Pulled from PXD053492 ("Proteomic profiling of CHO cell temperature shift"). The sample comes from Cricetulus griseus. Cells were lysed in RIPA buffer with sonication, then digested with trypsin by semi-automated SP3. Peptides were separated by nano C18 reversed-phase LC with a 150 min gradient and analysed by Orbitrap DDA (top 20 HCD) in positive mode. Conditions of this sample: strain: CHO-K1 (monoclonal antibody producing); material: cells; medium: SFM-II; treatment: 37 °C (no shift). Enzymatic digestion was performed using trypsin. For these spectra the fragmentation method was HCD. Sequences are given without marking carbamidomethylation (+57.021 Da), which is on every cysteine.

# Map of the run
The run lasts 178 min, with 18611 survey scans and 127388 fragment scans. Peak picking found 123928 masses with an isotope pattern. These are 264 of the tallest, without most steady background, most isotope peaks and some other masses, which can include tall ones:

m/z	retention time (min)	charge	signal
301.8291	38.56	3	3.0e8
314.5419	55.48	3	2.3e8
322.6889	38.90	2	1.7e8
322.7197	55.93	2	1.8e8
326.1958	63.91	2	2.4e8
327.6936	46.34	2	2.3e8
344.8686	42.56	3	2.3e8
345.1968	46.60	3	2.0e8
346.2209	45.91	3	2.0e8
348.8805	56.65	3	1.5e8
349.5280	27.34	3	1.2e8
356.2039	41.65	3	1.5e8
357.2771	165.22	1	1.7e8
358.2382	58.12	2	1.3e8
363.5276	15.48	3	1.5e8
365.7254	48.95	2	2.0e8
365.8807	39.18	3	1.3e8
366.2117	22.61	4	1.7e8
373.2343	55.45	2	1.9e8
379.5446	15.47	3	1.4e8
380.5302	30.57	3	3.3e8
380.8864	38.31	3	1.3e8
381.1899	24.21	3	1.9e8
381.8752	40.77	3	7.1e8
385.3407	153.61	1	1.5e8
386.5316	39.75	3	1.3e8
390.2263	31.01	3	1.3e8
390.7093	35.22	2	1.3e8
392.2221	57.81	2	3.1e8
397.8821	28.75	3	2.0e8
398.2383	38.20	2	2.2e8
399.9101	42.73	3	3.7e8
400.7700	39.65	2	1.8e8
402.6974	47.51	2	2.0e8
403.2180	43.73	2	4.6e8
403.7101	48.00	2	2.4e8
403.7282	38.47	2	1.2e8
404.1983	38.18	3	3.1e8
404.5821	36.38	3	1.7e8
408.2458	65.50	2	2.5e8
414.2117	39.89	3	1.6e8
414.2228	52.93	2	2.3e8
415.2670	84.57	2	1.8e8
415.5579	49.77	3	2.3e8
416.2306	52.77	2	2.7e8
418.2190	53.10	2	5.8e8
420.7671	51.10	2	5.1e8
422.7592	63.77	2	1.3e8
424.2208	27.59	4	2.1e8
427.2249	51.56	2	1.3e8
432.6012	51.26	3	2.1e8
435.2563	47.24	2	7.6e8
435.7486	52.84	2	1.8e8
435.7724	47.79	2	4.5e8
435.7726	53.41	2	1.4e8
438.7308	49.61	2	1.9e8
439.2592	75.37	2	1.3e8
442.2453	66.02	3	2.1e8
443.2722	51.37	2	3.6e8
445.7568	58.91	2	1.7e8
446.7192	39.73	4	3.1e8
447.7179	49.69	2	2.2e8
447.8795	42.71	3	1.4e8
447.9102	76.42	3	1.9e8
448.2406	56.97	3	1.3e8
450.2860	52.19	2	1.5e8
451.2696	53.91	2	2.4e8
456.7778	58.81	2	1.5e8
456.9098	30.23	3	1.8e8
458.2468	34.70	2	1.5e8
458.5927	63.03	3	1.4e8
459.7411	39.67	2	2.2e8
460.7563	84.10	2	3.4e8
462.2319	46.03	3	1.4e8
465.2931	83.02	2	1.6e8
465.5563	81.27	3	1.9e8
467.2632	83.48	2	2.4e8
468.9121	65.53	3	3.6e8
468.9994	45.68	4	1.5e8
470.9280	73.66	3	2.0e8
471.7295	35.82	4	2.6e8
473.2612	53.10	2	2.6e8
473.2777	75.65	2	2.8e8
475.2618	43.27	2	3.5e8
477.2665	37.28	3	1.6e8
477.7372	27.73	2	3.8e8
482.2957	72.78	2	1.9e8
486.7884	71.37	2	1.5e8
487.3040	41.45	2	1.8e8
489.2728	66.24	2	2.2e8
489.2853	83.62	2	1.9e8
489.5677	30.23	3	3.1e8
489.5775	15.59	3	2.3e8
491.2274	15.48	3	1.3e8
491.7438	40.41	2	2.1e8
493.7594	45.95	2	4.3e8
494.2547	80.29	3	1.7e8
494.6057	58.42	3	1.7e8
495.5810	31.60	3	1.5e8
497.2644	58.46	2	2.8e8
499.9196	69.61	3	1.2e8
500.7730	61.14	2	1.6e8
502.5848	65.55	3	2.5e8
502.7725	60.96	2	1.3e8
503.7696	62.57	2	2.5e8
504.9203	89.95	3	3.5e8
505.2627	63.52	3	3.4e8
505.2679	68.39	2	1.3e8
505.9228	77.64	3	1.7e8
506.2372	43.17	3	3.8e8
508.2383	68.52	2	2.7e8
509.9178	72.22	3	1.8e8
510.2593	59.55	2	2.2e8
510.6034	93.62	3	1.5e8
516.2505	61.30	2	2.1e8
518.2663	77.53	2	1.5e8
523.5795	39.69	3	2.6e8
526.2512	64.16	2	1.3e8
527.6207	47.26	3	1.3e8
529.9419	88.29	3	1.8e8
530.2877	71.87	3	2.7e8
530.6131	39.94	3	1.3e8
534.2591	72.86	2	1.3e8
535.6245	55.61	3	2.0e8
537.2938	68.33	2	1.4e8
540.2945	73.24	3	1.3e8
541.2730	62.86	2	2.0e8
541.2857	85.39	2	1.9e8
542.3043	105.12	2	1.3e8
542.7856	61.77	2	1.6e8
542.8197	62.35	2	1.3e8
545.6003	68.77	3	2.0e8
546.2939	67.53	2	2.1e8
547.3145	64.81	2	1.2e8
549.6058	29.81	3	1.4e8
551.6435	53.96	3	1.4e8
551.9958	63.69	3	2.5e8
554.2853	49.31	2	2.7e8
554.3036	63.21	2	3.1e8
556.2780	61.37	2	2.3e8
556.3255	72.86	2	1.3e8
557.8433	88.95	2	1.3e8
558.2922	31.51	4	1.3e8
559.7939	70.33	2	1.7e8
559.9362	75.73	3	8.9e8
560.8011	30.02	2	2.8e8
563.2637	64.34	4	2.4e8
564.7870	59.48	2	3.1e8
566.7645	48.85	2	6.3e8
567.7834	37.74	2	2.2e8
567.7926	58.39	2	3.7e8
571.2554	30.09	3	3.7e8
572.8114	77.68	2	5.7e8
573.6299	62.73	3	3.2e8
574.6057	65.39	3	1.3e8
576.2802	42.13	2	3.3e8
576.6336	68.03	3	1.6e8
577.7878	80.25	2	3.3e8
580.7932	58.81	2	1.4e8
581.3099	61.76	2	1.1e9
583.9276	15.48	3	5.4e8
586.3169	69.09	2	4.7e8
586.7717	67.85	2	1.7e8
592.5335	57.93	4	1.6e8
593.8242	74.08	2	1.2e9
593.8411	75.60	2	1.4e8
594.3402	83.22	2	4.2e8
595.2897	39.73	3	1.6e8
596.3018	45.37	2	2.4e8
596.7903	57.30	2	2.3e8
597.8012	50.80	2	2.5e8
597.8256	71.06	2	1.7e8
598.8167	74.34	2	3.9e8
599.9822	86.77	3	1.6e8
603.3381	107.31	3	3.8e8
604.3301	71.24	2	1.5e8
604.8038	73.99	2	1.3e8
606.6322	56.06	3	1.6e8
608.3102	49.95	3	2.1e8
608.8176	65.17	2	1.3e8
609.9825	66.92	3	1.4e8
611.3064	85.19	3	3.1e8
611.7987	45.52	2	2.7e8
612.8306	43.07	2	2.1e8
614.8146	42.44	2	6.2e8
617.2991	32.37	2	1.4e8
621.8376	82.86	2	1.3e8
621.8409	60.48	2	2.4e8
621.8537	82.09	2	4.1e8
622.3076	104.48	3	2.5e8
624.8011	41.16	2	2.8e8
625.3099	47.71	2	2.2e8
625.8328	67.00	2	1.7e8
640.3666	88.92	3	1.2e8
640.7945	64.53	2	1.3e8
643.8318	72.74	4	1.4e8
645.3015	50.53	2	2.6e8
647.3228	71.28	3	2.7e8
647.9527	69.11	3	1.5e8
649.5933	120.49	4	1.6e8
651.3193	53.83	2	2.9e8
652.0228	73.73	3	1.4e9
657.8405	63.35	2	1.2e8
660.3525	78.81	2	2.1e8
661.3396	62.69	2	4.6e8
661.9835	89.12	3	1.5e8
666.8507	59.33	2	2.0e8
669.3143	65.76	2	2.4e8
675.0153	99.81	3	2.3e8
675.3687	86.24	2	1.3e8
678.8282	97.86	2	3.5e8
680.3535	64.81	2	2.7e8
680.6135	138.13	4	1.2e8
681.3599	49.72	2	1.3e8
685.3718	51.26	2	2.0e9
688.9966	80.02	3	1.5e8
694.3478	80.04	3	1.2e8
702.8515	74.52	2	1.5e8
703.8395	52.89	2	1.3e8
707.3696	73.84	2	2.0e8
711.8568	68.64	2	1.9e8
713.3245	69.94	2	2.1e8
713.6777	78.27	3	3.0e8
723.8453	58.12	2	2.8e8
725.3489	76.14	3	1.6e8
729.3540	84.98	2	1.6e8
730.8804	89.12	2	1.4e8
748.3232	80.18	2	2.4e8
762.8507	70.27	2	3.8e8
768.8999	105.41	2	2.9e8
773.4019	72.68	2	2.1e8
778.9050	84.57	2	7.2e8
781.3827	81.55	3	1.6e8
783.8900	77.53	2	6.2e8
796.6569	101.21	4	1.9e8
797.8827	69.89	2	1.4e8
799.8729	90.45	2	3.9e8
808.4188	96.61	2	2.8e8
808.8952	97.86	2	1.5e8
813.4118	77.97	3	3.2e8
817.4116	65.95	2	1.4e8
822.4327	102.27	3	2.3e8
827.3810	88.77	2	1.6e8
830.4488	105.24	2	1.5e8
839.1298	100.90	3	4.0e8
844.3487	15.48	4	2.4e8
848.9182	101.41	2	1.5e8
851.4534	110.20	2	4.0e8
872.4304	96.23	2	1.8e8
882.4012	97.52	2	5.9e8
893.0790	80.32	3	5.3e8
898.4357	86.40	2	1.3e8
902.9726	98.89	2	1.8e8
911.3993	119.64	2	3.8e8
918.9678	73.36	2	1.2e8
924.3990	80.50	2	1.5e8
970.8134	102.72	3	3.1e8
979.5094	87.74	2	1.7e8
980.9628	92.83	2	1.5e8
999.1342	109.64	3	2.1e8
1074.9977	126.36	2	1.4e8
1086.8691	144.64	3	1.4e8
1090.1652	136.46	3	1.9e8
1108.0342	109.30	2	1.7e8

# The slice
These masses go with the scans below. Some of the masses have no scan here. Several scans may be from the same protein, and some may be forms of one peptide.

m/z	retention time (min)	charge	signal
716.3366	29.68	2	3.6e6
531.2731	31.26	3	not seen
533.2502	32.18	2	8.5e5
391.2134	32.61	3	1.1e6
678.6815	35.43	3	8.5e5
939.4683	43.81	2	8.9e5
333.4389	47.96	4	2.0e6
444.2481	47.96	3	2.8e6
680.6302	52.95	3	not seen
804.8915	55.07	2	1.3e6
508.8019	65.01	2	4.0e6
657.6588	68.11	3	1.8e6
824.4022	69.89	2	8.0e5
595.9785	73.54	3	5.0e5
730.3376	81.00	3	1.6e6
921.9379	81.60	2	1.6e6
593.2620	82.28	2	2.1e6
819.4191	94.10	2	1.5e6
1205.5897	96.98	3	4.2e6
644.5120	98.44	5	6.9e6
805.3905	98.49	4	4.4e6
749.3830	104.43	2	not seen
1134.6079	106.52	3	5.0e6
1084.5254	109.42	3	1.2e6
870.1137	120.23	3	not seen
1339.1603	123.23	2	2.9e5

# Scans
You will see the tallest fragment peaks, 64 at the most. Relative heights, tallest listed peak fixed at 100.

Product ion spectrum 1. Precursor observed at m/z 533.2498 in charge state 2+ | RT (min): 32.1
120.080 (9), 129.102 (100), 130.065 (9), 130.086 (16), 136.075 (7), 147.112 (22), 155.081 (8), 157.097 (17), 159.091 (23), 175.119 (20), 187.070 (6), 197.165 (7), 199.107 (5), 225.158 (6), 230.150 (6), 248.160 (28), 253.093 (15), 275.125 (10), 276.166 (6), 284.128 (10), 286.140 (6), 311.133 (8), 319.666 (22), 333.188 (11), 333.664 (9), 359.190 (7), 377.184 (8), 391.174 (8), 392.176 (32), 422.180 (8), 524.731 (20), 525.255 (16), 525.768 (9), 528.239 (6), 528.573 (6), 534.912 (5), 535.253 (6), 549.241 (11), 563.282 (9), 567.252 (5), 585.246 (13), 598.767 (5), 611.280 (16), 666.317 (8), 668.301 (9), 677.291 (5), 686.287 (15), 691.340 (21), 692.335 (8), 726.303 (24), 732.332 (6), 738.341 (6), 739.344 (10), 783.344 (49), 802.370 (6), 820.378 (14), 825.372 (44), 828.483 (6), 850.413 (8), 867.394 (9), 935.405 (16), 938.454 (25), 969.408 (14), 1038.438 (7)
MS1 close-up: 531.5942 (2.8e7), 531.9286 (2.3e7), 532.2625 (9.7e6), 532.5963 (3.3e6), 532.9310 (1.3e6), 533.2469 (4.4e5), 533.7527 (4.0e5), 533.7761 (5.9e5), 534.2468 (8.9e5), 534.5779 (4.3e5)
Peptide: QAQADFETR - 0.90
Source protein: ADP-ribosylation factor GTPase-activating protein 3 (Arfgap3, G3HXT1)
Ion assignments:
120.08 → Imm-F
175.12 → y1
276.17 → y2
311.13 → b3-17
524.73 → precursor-17^2+
535.25 → y4-17
738.34 → y6
Further peaks fit a co-eluting peptide: HDGKEVDEGAWETK, 3+, precursor 534.25. Ions: y1 147.11, y2 248.16, b2 253.09, y4 563.28, b5 567.25, b6 666.32, y6 691.34, y7 820.38, y8 935.41

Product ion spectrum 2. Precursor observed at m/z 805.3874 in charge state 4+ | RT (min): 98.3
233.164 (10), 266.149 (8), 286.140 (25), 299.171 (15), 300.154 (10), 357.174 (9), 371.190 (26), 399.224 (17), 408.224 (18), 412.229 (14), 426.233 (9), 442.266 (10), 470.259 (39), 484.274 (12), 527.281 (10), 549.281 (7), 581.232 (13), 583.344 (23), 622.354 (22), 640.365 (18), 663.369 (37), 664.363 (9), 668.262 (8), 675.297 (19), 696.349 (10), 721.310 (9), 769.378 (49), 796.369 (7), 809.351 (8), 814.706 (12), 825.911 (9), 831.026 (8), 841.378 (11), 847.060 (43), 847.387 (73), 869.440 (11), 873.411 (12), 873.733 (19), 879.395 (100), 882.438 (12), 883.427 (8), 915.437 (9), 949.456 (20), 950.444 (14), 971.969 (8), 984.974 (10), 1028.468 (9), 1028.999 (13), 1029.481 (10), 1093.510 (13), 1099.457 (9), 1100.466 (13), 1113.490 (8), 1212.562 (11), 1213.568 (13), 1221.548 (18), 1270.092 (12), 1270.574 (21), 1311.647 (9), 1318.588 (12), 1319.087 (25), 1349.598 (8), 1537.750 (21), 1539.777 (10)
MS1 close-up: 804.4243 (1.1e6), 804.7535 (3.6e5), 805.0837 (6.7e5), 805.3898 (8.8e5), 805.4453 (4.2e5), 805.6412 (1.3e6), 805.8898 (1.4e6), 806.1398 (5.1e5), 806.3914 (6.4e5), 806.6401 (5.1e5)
Peptide: AIVDALPPPCESACSLPTDVDKWFHHQK - 0.99
Source protein: inorganic diphosphatase (Ppa1, A0A9J7EWB5)
Ion assignments:
286.14 → int. VDA
300.15 → int. DAL
399.22 → b4
412.23 → y3
442.27 → a5
470.26 → b5
549.28 → y4
583.34 → b6
696.35 → y5
769.38 → y12^2+
814.71 → y20^3+
825.91 → y13^2+
847.06 → y21^3+
847.39 → y21^3+ M+1
869.44 → y14^2+
879.40 → y22^3+
882.44 → y6
949.46 → y15^2+
984.97 → y16^2+
1212.56 → y20-18^2+
1221.55 → y20^2+
1270.09 → y21^2+
1318.59 → y22^2+
1319.09 → y22^2+ M+1
1537.75 → y12

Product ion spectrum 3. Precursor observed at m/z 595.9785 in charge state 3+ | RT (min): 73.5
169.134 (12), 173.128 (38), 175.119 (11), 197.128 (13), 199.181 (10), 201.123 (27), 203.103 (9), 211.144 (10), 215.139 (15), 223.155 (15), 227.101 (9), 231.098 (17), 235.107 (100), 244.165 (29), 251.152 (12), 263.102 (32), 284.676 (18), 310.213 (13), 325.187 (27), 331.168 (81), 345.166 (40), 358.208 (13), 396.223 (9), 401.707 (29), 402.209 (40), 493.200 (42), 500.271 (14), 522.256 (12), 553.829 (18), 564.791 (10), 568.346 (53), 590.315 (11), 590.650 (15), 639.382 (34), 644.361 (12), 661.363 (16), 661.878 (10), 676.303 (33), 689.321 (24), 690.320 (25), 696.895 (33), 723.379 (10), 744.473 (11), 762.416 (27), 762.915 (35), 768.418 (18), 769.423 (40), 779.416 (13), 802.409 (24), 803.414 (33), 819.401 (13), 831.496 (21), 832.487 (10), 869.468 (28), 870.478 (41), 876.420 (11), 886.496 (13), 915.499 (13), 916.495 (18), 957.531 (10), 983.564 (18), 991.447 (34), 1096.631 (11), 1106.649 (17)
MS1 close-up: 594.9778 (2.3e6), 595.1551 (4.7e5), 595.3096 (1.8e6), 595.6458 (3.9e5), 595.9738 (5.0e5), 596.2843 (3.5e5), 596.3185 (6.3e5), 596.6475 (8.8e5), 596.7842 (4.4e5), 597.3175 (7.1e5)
Peptide: DFMATNPEHLEILKK - 0.60; else something unlisted - 0.40
Source protein: alpha-1,2-Mannosidase (Edem3, A0A8C2LLA7), if the peptide is right
Ion assignments:
235.11 → a2
263.10 → b2
553.83 → y9^2+
696.90 → y12^2+
762.42 → y13^2+
762.92 → y13^2+ M+1
1106.65 → y9

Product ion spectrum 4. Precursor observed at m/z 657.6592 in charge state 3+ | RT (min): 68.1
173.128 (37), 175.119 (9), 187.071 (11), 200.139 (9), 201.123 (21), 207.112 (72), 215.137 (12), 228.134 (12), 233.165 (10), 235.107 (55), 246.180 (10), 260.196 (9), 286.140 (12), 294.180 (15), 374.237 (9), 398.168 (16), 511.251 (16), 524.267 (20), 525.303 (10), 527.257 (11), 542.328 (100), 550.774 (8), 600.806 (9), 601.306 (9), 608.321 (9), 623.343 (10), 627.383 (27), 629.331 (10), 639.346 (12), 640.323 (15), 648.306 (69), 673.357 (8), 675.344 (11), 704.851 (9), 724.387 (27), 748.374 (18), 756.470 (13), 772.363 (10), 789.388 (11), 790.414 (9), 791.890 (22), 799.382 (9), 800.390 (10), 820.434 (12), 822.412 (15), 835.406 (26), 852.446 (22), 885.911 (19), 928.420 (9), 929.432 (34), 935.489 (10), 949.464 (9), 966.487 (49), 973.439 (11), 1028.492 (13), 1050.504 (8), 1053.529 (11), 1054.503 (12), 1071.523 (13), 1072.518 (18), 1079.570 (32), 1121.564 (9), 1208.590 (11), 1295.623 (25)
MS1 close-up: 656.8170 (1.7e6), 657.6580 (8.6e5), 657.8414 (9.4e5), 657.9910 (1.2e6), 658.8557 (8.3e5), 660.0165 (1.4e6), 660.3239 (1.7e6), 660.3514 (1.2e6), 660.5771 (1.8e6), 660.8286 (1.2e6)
Peptide: LSTSSSISSADLFDEQRK - 0.99
Source protein: ADP-ribosylation factor GTPase-activating protein 3 (Arfgap3, G3HXT1)
Ion assignments:
173.13 → a2
201.12 → b2
648.31 → y11^2+
675.34 → y5
704.85 → y12^2+
748.37 → y13^2+
791.89 → y14^2+
822.41 → y6
835.41 → y15^2+
929.43 → y17^2+
935.49 → y7
1050.50 → y8
1121.56 → y9
1208.59 → y10
1295.62 → y11
Further peaks fit a co-eluting peptide: AYLNQTVTEFK, 2+, precursor 657.34. Ions: b2 235.11, y2 294.18, y5 623.34, y6 724.39, b7 790.41, y7 852.45, y8 966.49, y9 1079.57

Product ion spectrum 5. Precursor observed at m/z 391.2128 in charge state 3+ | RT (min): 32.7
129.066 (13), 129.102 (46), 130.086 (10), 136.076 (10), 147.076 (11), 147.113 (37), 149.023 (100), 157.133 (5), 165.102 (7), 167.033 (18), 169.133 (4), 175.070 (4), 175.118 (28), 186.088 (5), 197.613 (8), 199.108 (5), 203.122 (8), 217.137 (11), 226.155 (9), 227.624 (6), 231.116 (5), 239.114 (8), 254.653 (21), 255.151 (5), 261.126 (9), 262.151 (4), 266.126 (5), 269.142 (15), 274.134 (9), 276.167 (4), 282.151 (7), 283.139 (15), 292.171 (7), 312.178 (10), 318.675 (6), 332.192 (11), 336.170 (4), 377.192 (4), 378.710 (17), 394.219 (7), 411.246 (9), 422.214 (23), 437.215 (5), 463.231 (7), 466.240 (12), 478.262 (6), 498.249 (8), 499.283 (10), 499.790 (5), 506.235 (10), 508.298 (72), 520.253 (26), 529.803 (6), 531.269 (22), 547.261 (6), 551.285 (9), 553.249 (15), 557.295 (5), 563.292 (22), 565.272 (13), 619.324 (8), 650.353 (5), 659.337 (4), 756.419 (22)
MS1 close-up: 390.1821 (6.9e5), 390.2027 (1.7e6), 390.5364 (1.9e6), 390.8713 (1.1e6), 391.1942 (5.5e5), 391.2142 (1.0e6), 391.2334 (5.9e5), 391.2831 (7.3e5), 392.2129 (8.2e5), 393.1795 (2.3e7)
Peptide: PTHTQVPVHR - 0.99
Source protein: Sorting nexin (Snx18, A0A8C2MLM1)
Ion assignments:
175.12 → y1
197.61 → y3-17^2+
199.11 → b2
254.65 → y4^2+
274.13 → b5-18^2+
283.14 → b5^2+
312.18 → y2
336.17 → b3
394.22 → y3-17
411.25 → y3
437.22 → b4
466.24 → int. HTQV
478.26 → y8-18^2+
508.30 → y4
547.26 → b5-18
565.27 → b5

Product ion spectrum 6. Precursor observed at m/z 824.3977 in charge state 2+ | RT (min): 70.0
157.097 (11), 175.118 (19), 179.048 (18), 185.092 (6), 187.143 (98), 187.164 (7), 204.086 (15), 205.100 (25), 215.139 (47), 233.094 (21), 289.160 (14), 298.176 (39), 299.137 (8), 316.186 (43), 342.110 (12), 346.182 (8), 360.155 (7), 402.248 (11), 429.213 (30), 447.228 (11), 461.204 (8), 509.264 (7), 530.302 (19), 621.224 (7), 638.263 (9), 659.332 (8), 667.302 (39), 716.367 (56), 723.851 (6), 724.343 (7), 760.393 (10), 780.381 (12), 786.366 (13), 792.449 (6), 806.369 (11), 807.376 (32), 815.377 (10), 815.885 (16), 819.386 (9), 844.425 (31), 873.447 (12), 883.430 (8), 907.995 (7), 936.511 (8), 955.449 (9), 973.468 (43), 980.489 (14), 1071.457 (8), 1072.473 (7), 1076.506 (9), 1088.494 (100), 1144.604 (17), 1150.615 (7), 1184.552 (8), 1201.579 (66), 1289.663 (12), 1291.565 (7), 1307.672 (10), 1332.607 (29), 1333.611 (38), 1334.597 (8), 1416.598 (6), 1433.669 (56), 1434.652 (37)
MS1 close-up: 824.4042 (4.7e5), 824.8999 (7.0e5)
Peptide: TITMLDEQGEQLNR - 0.99
Source protein: Synaptosomal-associated protein (A0A8C2N1W2)
Ion assignments:
175.12 → y1
187.14 → a2
205.10 → int. TM-28
215.14 → b2
233.09 → int. TM
289.16 → y2
298.18 → b3-18
316.19 → b3
402.25 → y3
429.21 → b4-18
447.23 → b4
461.20 → int. TMLD
530.30 → y4
716.37 → y6
786.37 → b7-18
815.89 → precursor-17^2+
844.43 → y7
955.45 → y8-18
973.47 → y8
1088.49 → y9
1184.55 → y10-17
1201.58 → y10
1332.61 → y11
1333.61 → y11 M+1
1433.67 → y12

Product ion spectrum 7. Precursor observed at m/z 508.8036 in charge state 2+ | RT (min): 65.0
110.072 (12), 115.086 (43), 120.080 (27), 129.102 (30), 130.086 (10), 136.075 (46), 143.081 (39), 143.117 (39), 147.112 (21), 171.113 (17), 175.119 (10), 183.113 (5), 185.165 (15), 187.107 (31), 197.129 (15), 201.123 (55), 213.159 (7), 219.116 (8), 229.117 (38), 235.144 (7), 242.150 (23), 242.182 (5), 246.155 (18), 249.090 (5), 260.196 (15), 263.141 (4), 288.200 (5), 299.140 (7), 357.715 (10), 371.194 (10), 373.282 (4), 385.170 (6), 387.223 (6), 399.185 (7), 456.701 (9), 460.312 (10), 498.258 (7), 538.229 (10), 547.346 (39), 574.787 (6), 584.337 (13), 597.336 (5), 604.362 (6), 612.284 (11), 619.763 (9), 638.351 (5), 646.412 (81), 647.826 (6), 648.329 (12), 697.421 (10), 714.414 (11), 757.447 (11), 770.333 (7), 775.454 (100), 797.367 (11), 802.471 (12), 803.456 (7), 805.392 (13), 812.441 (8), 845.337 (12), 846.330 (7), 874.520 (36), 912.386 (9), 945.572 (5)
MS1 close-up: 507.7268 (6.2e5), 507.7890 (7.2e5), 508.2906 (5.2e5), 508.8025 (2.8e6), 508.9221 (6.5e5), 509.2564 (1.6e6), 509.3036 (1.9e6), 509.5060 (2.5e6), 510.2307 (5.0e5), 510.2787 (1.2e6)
Peptide: AAVEVSSIIK - 0.99
Source protein: ADP-ribosylation factor GTPase-activating protein 3 (Arfgap3, G3HXT1)
Ion assignments:
115.09 → a2
129.10 → y1-18
130.09 → y1-17
143.08 → b2
143.12 → int. AV-28
147.11 → y1
171.11 → int. AV
183.11 → int. SI-18
187.11 → int. VS
201.12 → int. SI
229.12 → int. VE
242.15 → b3
260.20 → y2
371.19 → b4
373.28 → y3
387.22 → int. VSSI
460.31 → y4
547.35 → y5
646.41 → y6
757.45 → y7-18
775.45 → y7
874.52 → y8
945.57 → y9
Further peaks fit a co-eluting peptide: DKLVGAIVYYDGQHNDAR, 4+, precursor 509.26. Ions: y1 175.12, y2 246.16, b6 584.34, y5 612.28, b7 697.42, y7 797.37, y8 912.39

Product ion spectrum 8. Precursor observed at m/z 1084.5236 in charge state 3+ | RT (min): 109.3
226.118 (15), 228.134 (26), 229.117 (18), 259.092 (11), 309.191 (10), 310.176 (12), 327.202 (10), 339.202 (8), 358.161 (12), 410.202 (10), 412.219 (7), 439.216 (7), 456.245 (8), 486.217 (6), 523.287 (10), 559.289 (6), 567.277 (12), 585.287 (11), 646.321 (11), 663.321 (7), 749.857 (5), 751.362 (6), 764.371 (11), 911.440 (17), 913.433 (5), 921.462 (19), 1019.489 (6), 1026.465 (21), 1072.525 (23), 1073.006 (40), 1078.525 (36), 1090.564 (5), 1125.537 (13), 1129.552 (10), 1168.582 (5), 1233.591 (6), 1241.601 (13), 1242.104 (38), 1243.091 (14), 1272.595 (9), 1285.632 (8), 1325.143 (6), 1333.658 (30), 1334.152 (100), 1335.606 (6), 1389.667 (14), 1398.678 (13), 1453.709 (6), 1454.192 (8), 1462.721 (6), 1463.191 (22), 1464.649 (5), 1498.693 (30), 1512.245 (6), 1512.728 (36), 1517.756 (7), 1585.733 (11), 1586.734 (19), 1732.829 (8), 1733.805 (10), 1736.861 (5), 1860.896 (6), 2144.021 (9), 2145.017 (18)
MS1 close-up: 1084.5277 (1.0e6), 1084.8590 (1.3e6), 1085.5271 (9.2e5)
Peptide: unidentified

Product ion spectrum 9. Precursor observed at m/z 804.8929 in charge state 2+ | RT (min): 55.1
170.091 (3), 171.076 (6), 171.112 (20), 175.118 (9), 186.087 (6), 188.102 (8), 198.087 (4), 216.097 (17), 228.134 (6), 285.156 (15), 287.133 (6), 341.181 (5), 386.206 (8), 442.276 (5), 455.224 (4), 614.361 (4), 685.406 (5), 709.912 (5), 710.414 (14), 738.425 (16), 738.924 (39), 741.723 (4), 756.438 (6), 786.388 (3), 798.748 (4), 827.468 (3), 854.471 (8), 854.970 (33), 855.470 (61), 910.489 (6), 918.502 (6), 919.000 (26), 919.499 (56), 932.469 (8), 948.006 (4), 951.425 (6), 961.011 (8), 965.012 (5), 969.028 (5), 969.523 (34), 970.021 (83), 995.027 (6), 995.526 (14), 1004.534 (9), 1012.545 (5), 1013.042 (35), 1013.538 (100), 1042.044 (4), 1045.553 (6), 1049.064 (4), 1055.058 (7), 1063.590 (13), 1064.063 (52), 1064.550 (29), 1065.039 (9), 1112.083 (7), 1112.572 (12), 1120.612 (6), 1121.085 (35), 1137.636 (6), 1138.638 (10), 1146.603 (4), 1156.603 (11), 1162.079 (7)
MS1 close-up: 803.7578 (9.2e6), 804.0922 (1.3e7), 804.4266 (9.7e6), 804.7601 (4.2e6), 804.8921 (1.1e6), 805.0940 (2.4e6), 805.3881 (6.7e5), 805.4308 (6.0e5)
Peptide: MTETTIQEEQASIK - 0.60; else something unlisted - 0.40
Source protein: RAN binding protein 10 (Ranbp10, A0A8C2L904), if the peptide is right
Ion assignments:
786.39 → y7-18
932.47 → y8
1045.55 → y9
1146.60 → y10

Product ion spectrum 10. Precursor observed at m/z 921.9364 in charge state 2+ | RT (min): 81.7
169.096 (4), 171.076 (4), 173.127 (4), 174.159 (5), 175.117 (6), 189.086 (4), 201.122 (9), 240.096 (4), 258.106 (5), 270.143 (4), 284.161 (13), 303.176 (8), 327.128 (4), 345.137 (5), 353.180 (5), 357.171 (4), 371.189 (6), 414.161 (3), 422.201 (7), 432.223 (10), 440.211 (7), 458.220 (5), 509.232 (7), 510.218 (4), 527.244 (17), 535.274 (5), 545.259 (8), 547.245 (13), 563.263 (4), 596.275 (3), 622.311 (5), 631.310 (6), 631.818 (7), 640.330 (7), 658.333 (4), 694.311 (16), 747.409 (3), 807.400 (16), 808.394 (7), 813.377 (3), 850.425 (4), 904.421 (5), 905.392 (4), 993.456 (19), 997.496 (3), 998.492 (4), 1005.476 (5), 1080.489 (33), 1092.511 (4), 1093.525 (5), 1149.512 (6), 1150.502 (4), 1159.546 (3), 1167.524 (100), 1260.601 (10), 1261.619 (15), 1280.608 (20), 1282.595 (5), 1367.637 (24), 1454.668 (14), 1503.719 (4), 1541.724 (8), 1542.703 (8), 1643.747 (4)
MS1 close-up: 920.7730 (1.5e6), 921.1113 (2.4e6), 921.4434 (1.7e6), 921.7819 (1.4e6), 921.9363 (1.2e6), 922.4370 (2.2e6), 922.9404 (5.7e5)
Against scan 4, the neutral mass is about 128.10 Da lighter. Shared peaks include scan 4's b2. Moved by the same mass: scan 4's y5 to 547.25 (y4 here), y6 to 694.31 (y5 here), y7 to 807.40 (y6 here), y9 to 993.46 (y8 here), y10 to 1080.49 (y9 here).
Peptide: LSTSSSISSADLFDEQR - 0.99
Source protein: ADP-ribosylation factor GTPase-activating protein 3 (Arfgap3, G3HXT1)
Ion assignments:
171.08 → int. ST-18
173.13 → a2
175.12 → y1
189.09 → int. ST
201.12 → b2
240.10 → int. EQ-18
258.11 → int. EQ
284.16 → b3-18
303.18 → y2
371.19 → b4-18
432.22 → y3
458.22 → b5-18
545.26 → b6-18
547.25 → y4
563.26 → b6
658.33 → b7-18
694.31 → y5
807.40 → y6
904.42 → y7-18
905.39 → y7-17
993.46 → y8
1080.49 → y9
1149.51 → y10-18
1150.50 → y10-17
1167.52 → y10
1280.61 → y11
1367.64 → y12
1454.67 → y13

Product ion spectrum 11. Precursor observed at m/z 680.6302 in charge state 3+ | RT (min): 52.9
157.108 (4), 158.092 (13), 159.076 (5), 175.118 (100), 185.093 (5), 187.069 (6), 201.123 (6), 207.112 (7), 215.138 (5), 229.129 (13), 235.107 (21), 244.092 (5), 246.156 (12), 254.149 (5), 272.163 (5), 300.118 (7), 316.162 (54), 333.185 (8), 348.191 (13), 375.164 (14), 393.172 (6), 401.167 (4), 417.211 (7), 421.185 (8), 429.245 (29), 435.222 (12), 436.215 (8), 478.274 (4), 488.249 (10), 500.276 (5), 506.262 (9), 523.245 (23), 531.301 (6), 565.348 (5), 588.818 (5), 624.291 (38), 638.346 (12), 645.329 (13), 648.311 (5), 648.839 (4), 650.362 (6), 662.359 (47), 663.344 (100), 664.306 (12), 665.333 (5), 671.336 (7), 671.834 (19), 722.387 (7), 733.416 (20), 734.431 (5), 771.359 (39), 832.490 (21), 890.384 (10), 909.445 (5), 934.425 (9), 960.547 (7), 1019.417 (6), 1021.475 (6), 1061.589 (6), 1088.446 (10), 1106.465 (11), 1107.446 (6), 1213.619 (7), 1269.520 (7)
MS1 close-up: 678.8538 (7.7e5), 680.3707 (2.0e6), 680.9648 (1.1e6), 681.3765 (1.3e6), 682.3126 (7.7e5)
Peptide: KYQEDPEESYFTSSSSR - 0.99
Source protein: ADP-ribosylation factor GTPase-activating protein 3 (Arfgap3, G3HXT1)
Ion assignments:
157.11 → y1-18
158.09 → y1-17
175.12 → y1
436.22 → y4
523.25 → y5
624.29 → y6
771.36 → y7
890.38 → b7
934.43 → y8
1019.42 → b8
1088.45 → b9-18
1106.47 → b9
1269.52 → b10

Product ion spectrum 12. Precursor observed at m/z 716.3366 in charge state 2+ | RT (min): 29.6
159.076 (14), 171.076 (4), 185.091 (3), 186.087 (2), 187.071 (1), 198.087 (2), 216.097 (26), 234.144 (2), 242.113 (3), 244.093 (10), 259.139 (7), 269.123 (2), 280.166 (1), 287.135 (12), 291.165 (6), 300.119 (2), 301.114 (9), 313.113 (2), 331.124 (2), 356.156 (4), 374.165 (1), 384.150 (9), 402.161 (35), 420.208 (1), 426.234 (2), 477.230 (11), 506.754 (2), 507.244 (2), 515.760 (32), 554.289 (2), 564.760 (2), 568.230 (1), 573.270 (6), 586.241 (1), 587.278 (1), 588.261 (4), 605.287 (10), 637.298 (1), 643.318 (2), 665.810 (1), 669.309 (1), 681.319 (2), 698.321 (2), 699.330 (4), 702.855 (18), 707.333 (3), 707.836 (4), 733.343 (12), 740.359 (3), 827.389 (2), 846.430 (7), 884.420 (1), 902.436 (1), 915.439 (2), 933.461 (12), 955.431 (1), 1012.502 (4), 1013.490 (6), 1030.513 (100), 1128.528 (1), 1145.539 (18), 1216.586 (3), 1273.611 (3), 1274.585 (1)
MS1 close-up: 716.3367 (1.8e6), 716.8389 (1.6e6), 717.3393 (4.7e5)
Peptide: TGGADPSLQQGEGSK - 0.99
Source protein: Signal recognition particle 19 kDa protein (Srp19, A0A3L7I977)
Ion assignments:
159.08 → b2
185.09 → int. PS
186.09 → int. QG
187.07 → int. AD
198.09 → b3-18
216.10 → b3
234.14 → y2
244.09 → int. GAD
259.14 → a4
269.12 → b4-18
287.14 → b4
291.17 → y3
300.12 → int. DPS
301.11 → int. GGAD
331.12 → int. GEGS
374.17 → a5
384.15 → b5-18
402.16 → b5
420.21 → y4
426.23 → int. PSLQ
477.23 → y5
506.75 → y10-18^2+
507.24 → y10-17^2+
515.76 → y10^2+
554.29 → int. PSLQQ
564.76 → y11-17^2+
568.23 → b7-18
573.27 → y11^2+
586.24 → b7
587.28 → y6-18
588.26 → y6-17
605.29 → y6
637.30 → y13^2+
665.81 → y14^2+
681.32 → b8-18
699.33 → b8
707.33 → precursor-18^2+
707.84 → precursor-18^2+ M+1
733.34 → y7
827.39 → b9
846.43 → y8
933.46 → y9
1012.50 → y10-18
1013.49 → y10-17
1030.51 → y10
1145.54 → y11
1216.59 → y12

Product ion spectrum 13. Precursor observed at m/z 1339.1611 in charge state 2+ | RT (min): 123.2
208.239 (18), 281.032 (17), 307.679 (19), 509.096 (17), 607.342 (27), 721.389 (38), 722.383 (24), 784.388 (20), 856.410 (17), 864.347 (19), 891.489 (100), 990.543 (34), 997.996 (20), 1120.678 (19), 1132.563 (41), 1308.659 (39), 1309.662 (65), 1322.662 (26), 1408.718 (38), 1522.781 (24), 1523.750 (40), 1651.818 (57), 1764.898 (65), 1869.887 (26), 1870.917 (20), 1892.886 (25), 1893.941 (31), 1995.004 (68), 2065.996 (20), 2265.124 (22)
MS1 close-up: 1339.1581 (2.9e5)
Peptide: not identified

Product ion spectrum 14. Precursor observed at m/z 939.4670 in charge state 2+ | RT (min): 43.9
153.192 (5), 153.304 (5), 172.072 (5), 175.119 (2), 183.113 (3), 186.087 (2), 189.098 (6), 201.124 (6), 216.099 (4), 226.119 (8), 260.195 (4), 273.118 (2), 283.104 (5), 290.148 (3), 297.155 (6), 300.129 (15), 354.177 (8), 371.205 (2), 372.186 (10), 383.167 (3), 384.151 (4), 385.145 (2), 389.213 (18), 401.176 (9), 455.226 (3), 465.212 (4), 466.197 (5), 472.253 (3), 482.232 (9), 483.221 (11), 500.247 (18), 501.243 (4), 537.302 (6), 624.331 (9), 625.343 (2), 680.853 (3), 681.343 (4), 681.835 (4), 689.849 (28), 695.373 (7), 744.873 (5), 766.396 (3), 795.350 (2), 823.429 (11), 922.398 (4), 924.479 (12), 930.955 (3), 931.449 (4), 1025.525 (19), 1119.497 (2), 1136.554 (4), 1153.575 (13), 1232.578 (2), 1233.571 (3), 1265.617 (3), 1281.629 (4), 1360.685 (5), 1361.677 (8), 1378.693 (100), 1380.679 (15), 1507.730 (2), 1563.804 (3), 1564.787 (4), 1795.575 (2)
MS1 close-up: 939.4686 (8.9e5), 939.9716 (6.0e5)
Peptide: VTNGQPQQTTGAASGGYIK - 0.99
Source protein: Synaptosomal-associated protein (A0A8C2N1W2)
Ion assignments:
172.07 → int. NG
183.11 → b2-18
186.09 → int. GQ
201.12 → b2
216.10 → int. TN
226.12 → int. QP
260.20 → y2
273.12 → int. TNG
297.16 → b3-18
300.13 → int. NGQ
354.18 → b4-18
372.19 → b4
401.18 → int. TNGQ
455.23 → int. PQQT
472.25 → a5
482.23 → b5-18
483.22 → b5-17
500.25 → b5
537.30 → y5
624.33 → y6
680.85 → y14-18^2+
681.34 → y14-17^2+
689.85 → y14^2+
695.37 → y7
744.87 → y15-18^2+
766.40 → y8
823.43 → y9
924.48 → y10
930.96 → precursor-17^2+
931.45 → precursor-17^2+ M+1
1025.53 → y11
1136.55 → y12-17
1153.58 → y12
1281.63 → y13
1360.69 → y14-18
1361.68 → y14-17
1378.69 → y14
1563.80 → y16

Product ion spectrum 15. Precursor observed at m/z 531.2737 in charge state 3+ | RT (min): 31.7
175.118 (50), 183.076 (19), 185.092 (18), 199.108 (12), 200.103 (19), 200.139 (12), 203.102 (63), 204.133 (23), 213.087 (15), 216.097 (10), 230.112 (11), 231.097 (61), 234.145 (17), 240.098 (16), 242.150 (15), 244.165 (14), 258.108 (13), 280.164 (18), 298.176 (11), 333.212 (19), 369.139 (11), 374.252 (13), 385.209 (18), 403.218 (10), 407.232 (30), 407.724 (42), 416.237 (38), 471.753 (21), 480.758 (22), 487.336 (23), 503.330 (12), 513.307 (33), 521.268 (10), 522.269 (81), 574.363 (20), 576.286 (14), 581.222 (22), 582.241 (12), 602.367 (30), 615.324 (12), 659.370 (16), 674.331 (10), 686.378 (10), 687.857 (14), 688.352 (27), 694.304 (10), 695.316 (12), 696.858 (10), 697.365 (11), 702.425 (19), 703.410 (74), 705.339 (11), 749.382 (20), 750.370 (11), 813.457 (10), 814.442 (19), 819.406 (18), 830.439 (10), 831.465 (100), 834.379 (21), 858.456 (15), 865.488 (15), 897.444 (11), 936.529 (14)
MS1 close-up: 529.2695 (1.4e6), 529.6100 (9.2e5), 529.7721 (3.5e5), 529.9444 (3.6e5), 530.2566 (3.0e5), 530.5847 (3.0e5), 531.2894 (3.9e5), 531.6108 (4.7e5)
Peptide: AQQEQAAYQASLRK - 0.90
Source protein: Transforming acidic coiled-coil-containing protein 2 isoform X3 (LOC100754572, A0A9J7K4Q4)
Ion assignments:
183.08 → b2-17
200.10 → b2
200.14 → y3-17^2+
503.33 → y4
574.36 → y5
687.86 → y12-18^2+
688.35 → y12-17^2+
696.86 → y12^2+
697.37 → y12^2+ M+1
702.43 → y6
865.49 → y7
936.53 → y8

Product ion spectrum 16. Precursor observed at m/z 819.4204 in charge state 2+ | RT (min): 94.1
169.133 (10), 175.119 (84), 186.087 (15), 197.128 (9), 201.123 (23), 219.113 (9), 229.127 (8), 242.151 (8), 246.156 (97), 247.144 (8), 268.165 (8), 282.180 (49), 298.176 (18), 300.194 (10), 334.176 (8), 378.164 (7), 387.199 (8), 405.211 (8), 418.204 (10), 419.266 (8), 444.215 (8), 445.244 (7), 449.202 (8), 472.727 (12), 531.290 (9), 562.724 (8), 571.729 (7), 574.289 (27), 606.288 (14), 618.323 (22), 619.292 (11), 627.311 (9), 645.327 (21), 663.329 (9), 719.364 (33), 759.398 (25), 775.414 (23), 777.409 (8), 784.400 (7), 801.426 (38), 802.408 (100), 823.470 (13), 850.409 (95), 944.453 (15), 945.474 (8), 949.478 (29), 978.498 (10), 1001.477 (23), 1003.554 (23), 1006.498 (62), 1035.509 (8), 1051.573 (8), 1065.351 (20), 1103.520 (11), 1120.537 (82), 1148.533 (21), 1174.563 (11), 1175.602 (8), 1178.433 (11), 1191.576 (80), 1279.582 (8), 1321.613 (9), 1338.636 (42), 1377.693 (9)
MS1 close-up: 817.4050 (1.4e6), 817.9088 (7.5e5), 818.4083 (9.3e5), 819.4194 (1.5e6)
Peptide: LSVFANGVMTSIQDR - 0.99
Source protein: ADP-ribosylation factor GTPase-activating protein 3 (Arfgap3, G3HXT1)
Ion assignments:
175.12 → y1
186.09 → int. AN
201.12 → b2
219.11 → int. FA
242.15 → int. IQ
247.14 → int. VF
282.18 → b3-18
300.19 → b3
334.18 → int. SVF
405.21 → int. SVFA
418.20 → y3
531.29 → y4
618.32 → y5
719.36 → y6
850.41 → y7
949.48 → y8
1006.50 → y9
1103.52 → y10-17
1120.54 → y10
1191.58 → y11
1321.61 → y12-17
1338.64 → y12
Further peaks fit a co-eluting peptide: DM[Oxidation]HGDSEYNIMFGPDICGPGTK, 3+, precursor 819.67. Ions: y9 944.45, y10 1001.48, b9 1065.35, y11 1148.53, y12 1279.58

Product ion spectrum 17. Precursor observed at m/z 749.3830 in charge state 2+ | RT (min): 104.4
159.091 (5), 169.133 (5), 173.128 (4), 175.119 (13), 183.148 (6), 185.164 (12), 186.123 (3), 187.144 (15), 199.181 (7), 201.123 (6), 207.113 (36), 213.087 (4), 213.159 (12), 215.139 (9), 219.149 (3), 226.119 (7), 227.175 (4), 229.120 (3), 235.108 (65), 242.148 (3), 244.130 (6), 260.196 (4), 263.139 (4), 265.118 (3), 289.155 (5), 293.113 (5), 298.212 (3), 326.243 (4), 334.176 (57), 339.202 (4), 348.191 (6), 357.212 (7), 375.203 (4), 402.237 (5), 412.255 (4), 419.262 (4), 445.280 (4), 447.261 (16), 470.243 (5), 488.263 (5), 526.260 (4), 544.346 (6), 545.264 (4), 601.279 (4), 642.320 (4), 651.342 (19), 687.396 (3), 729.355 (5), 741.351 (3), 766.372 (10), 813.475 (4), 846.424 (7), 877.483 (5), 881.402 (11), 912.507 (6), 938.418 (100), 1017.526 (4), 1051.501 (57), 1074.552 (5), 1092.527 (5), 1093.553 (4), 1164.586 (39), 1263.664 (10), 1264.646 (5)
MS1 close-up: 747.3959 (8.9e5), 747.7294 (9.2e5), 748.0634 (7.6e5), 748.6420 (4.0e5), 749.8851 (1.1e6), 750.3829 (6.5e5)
Peptide: AYVLLGDDSFLER - 0.99
Source protein: alpha-1,2-Mannosidase (Edem3, A0A8C2LLA7)
Ion assignments:
175.12 → y1
185.16 → int. VL-28
199.18 → int. LL-28
207.11 → a2
213.16 → int. VL
227.18 → int. LL
235.11 → b2
263.14 → int. YV
326.24 → int. VLL
334.18 → b3
348.19 → int. SFL
419.26 → a4
447.26 → b4
526.26 → y9^2+
651.34 → y5
766.37 → y6
881.40 → y7
938.42 → y8
1051.50 → y9
1164.59 → y10
1263.66 → y11

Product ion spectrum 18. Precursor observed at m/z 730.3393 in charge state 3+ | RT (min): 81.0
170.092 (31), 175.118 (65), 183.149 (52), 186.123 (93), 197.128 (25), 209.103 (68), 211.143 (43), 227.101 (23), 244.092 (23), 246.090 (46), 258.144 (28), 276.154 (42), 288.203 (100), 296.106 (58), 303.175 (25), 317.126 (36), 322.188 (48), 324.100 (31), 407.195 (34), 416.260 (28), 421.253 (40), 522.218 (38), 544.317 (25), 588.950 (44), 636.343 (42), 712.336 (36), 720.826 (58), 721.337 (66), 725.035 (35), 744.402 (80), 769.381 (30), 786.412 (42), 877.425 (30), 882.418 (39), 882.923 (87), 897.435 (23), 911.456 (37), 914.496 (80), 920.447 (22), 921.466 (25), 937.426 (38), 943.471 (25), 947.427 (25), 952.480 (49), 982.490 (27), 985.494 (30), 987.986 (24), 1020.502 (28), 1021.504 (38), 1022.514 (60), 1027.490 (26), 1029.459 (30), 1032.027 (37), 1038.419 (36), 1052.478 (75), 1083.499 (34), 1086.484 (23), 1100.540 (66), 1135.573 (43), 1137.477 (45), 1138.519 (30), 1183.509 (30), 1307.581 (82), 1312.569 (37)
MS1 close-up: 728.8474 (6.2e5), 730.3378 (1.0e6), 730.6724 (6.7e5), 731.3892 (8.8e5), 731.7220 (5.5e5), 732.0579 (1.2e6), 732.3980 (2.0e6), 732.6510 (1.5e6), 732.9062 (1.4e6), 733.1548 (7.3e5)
Peptide: NMALDMGNEIDAQNQQIQR - 0.99
Source protein: Synaptosomal-associated protein (A0A8C2N1W2)
Ion assignments:
175.12 → y1
246.09 → b2
303.18 → y2
317.13 → b3
416.26 → y3
544.32 → y4
786.41 → y6
1029.46 → y18-17^2+
1100.54 → y9

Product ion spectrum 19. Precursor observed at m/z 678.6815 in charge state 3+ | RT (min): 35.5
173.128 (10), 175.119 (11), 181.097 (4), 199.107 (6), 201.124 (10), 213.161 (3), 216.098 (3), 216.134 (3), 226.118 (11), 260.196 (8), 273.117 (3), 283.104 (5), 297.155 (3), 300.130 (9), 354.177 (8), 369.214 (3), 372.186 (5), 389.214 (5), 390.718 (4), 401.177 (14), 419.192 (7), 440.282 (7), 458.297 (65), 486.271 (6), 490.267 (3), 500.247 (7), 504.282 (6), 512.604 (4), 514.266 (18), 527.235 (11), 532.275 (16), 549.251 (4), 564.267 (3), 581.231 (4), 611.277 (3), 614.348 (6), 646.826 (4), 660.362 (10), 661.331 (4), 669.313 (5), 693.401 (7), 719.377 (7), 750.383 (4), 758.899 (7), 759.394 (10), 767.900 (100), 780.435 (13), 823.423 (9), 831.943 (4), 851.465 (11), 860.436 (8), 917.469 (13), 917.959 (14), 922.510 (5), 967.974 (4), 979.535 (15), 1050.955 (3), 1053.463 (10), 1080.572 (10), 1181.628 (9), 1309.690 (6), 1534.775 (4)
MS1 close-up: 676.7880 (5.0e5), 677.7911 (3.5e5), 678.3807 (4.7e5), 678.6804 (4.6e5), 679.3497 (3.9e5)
Compared with scan 14, this peptide measures about 156.10 Da heavier. Shared peaks include that scan's b2, b4 and b5. Moved by the same mass: scan 14's y5 to 693.40 (y6 here), y6 to 780.44 (y7 here), y7 to 851.47 (y8 here), y8 to 922.51 (y9 here), y9 to 979.54 (y10 here).
Peptide: VTNGQPQQTTGAASGGYIKR - 0.99
Source protein: Synaptosomal-associated protein (A0A8C2N1W2)
Ion assignments:
173.13 → a2
175.12 → y1
201.12 → b2
216.10 → int. TN
226.12 → int. QP
273.12 → int. TNG
297.16 → b3-18
300.13 → int. NGQ
354.18 → b4-18
372.19 → b4
390.72 → y7^2+
401.18 → int. TNGQ
490.27 → y10^2+
500.25 → b5
532.28 → y11-17^2+
646.83 → y13-17^2+
693.40 → y6
719.38 → y14^2+
758.90 → y15-18^2+
759.39 → y15-17^2+
767.90 → y15^2+
780.44 → y7
823.42 → y16-17^2+
831.94 → y16^2+
851.47 → y8
860.44 → y17^2+
917.47 → y18^2+
922.51 → y9
967.97 → y19^2+
979.54 → y10
1080.57 → y11
1181.63 → y12
1309.69 → y13
1534.78 → y15

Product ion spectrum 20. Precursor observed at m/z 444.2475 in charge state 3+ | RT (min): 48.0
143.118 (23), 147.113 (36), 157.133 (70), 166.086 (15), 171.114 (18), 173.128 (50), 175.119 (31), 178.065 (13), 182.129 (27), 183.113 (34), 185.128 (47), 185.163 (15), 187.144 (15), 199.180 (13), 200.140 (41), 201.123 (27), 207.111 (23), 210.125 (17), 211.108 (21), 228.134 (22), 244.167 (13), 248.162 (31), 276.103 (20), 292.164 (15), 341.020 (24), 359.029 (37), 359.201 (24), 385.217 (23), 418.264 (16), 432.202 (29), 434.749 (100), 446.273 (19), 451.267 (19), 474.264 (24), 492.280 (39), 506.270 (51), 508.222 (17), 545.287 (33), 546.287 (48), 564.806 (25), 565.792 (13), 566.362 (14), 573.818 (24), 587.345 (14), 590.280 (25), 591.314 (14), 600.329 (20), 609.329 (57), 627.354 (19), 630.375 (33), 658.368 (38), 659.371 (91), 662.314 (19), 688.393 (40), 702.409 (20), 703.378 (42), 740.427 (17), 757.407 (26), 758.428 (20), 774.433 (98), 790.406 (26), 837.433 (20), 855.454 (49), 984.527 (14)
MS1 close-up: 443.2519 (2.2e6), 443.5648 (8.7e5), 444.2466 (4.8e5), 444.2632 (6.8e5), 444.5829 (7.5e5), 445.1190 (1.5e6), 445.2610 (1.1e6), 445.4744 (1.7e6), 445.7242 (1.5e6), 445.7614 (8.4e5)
Peptide: LAYKDLEIHTK - 0.99
Source protein: ADP-ribosylation factor GTPase-activating protein 3 (Arfgap3, G3HXT1)
Ion assignments:
147.11 → y1
157.13 → a2
185.13 → b2
248.16 → y2
385.22 → y3
492.28 → y8^2+
564.81 → y9-18^2+
573.82 → y9^2+
591.31 → b5
600.33 → y10-18^2+
609.33 → y10^2+
627.35 → y5
740.43 → y6
837.43 → y7-18
855.45 → y7

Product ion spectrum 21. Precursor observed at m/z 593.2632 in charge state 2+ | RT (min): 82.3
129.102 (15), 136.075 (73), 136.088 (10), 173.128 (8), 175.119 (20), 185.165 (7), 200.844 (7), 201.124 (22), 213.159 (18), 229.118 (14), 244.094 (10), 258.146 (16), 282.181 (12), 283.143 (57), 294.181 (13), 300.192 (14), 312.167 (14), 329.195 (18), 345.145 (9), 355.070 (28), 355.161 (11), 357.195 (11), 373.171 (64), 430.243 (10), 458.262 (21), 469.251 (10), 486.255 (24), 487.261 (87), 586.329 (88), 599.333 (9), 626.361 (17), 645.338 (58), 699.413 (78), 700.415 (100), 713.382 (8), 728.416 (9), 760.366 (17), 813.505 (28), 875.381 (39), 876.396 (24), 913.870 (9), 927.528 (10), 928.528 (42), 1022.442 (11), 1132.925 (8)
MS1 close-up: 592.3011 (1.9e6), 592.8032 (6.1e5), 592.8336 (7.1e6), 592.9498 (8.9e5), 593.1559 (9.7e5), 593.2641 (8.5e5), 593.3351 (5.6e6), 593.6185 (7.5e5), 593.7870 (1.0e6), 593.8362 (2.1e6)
Peptide: YFDDPMELR - 0.90
Source protein: ADP-ribosylation factor GTPase-activating protein 3 (Arfgap3, G3HXT1)
Ion assignments:
136.08 → Imm-Y
175.12 → y1
283.14 → a2
645.34 → y5
760.37 → y6
875.38 → y7
1022.44 → y8
Further peaks fit a co-eluting peptide: SGIDILVGTPGR, 2+, precursor 592.83. Ions: b3 258.15, y3 329.20, b4 373.17, y4 430.24, b5 486.26, y5 487.26, y6 586.33, y7 699.41, y9 927.53

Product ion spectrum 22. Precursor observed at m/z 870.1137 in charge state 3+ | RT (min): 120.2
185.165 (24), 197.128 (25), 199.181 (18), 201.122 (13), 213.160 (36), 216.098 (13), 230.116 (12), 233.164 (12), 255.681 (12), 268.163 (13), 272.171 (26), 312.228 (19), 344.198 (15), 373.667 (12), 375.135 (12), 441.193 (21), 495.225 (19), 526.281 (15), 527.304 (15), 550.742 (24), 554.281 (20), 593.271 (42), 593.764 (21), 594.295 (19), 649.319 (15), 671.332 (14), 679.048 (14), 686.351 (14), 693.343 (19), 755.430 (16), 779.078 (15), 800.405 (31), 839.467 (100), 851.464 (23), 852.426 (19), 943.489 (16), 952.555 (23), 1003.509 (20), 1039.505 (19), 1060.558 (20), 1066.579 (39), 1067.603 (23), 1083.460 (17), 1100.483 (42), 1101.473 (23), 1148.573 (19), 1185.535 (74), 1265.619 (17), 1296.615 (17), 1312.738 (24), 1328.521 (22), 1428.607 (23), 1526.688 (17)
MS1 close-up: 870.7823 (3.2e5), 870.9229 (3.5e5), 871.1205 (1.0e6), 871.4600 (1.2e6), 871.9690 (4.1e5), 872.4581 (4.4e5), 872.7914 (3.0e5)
Peptide: VTIEDQNDNAPVFVNLPYYAVVK - 0.90
Source protein: Protocadherin Fat 1 isoform X1 (Fat1, A0A9J7F397)
Ion assignments:
201.12 → b2
344.20 → int. PVF
495.23 → int. PYYA
594.30 → int. PYYAV
839.47 → y7
952.56 → y8
1066.58 → y9
1083.46 → b10-17
1100.48 → b10
1296.62 → b12
1312.74 → y11

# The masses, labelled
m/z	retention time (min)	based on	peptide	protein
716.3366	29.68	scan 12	TGGADPSLQQGEGSK	Srp19
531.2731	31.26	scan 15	AQQEQAAYQASLRK	Transforming acidic coiled-coil-containing protein 2 isoform X3 (A0A9J7K4Q4)
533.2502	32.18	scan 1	QAQADFETR	Arfgap3
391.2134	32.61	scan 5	PTHTQVPVHR	Snx18
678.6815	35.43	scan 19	VTNGQPQQTTGAASGGYIKR	Synaptosomal-associated protein (A0A8C2N1W2)
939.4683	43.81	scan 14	VTNGQPQQTTGAASGGYIK	Synaptosomal-associated protein (A0A8C2N1W2)
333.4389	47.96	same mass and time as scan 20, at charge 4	LAYKDLEIHTK	Arfgap3
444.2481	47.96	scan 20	LAYKDLEIHTK	Arfgap3
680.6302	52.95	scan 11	KYQEDPEESYFTSSSSR	Arfgap3
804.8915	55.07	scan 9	MTETTIQEEQASIK (uncertain)	Ranbp10, if the peptide is right
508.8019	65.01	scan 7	AAVEVSSIIK	Arfgap3
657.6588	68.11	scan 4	LSTSSSISSADLFDEQRK	Arfgap3
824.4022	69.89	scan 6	TITMLDEQGEQLNR	Synaptosomal-associated protein (A0A8C2N1W2)
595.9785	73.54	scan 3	DFMATNPEHLEILKK (uncertain)	Edem3, if the peptide is right
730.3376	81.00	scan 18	NMALDMGNEIDAQNQQIQR	Synaptosomal-associated protein (A0A8C2N1W2)
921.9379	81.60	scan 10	LSTSSSISSADLFDEQR	Arfgap3
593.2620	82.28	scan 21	YFDDPMELR	Arfgap3
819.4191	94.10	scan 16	LSVFANGVMTSIQDR	Arfgap3
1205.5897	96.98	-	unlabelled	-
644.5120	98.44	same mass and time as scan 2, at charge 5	AIVDALPPPCESACSLPTDVDKWFHHQK	Ppa1
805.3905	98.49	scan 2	AIVDALPPPCESACSLPTDVDKWFHHQK	Ppa1
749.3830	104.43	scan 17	AYVLLGDDSFLER	Edem3
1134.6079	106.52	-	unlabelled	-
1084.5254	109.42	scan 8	unlabelled	-
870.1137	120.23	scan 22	VTIEDQNDNAPVFVNLPYYAVVK	Fat1
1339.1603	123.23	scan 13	unlabelled	-

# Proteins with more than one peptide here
- Scans 1, 4, 7, 10, 11, 16, 20 and 21: 8 peptides of ADP-ribosylation factor GTPase-activating protein 3 (Arfgap3, G3HXT1). These scans cover residues 206-215, 277-287, 340-365, 437-445, 451-468 and 500-514 of its 517 residues.
- Scans 6, 14, 18 and 19: 4 peptides of Synaptosomal-associated protein (A0A8C2N1W2). These scans cover residues 41-54, 133-152 and 178-196 of its 221 residues.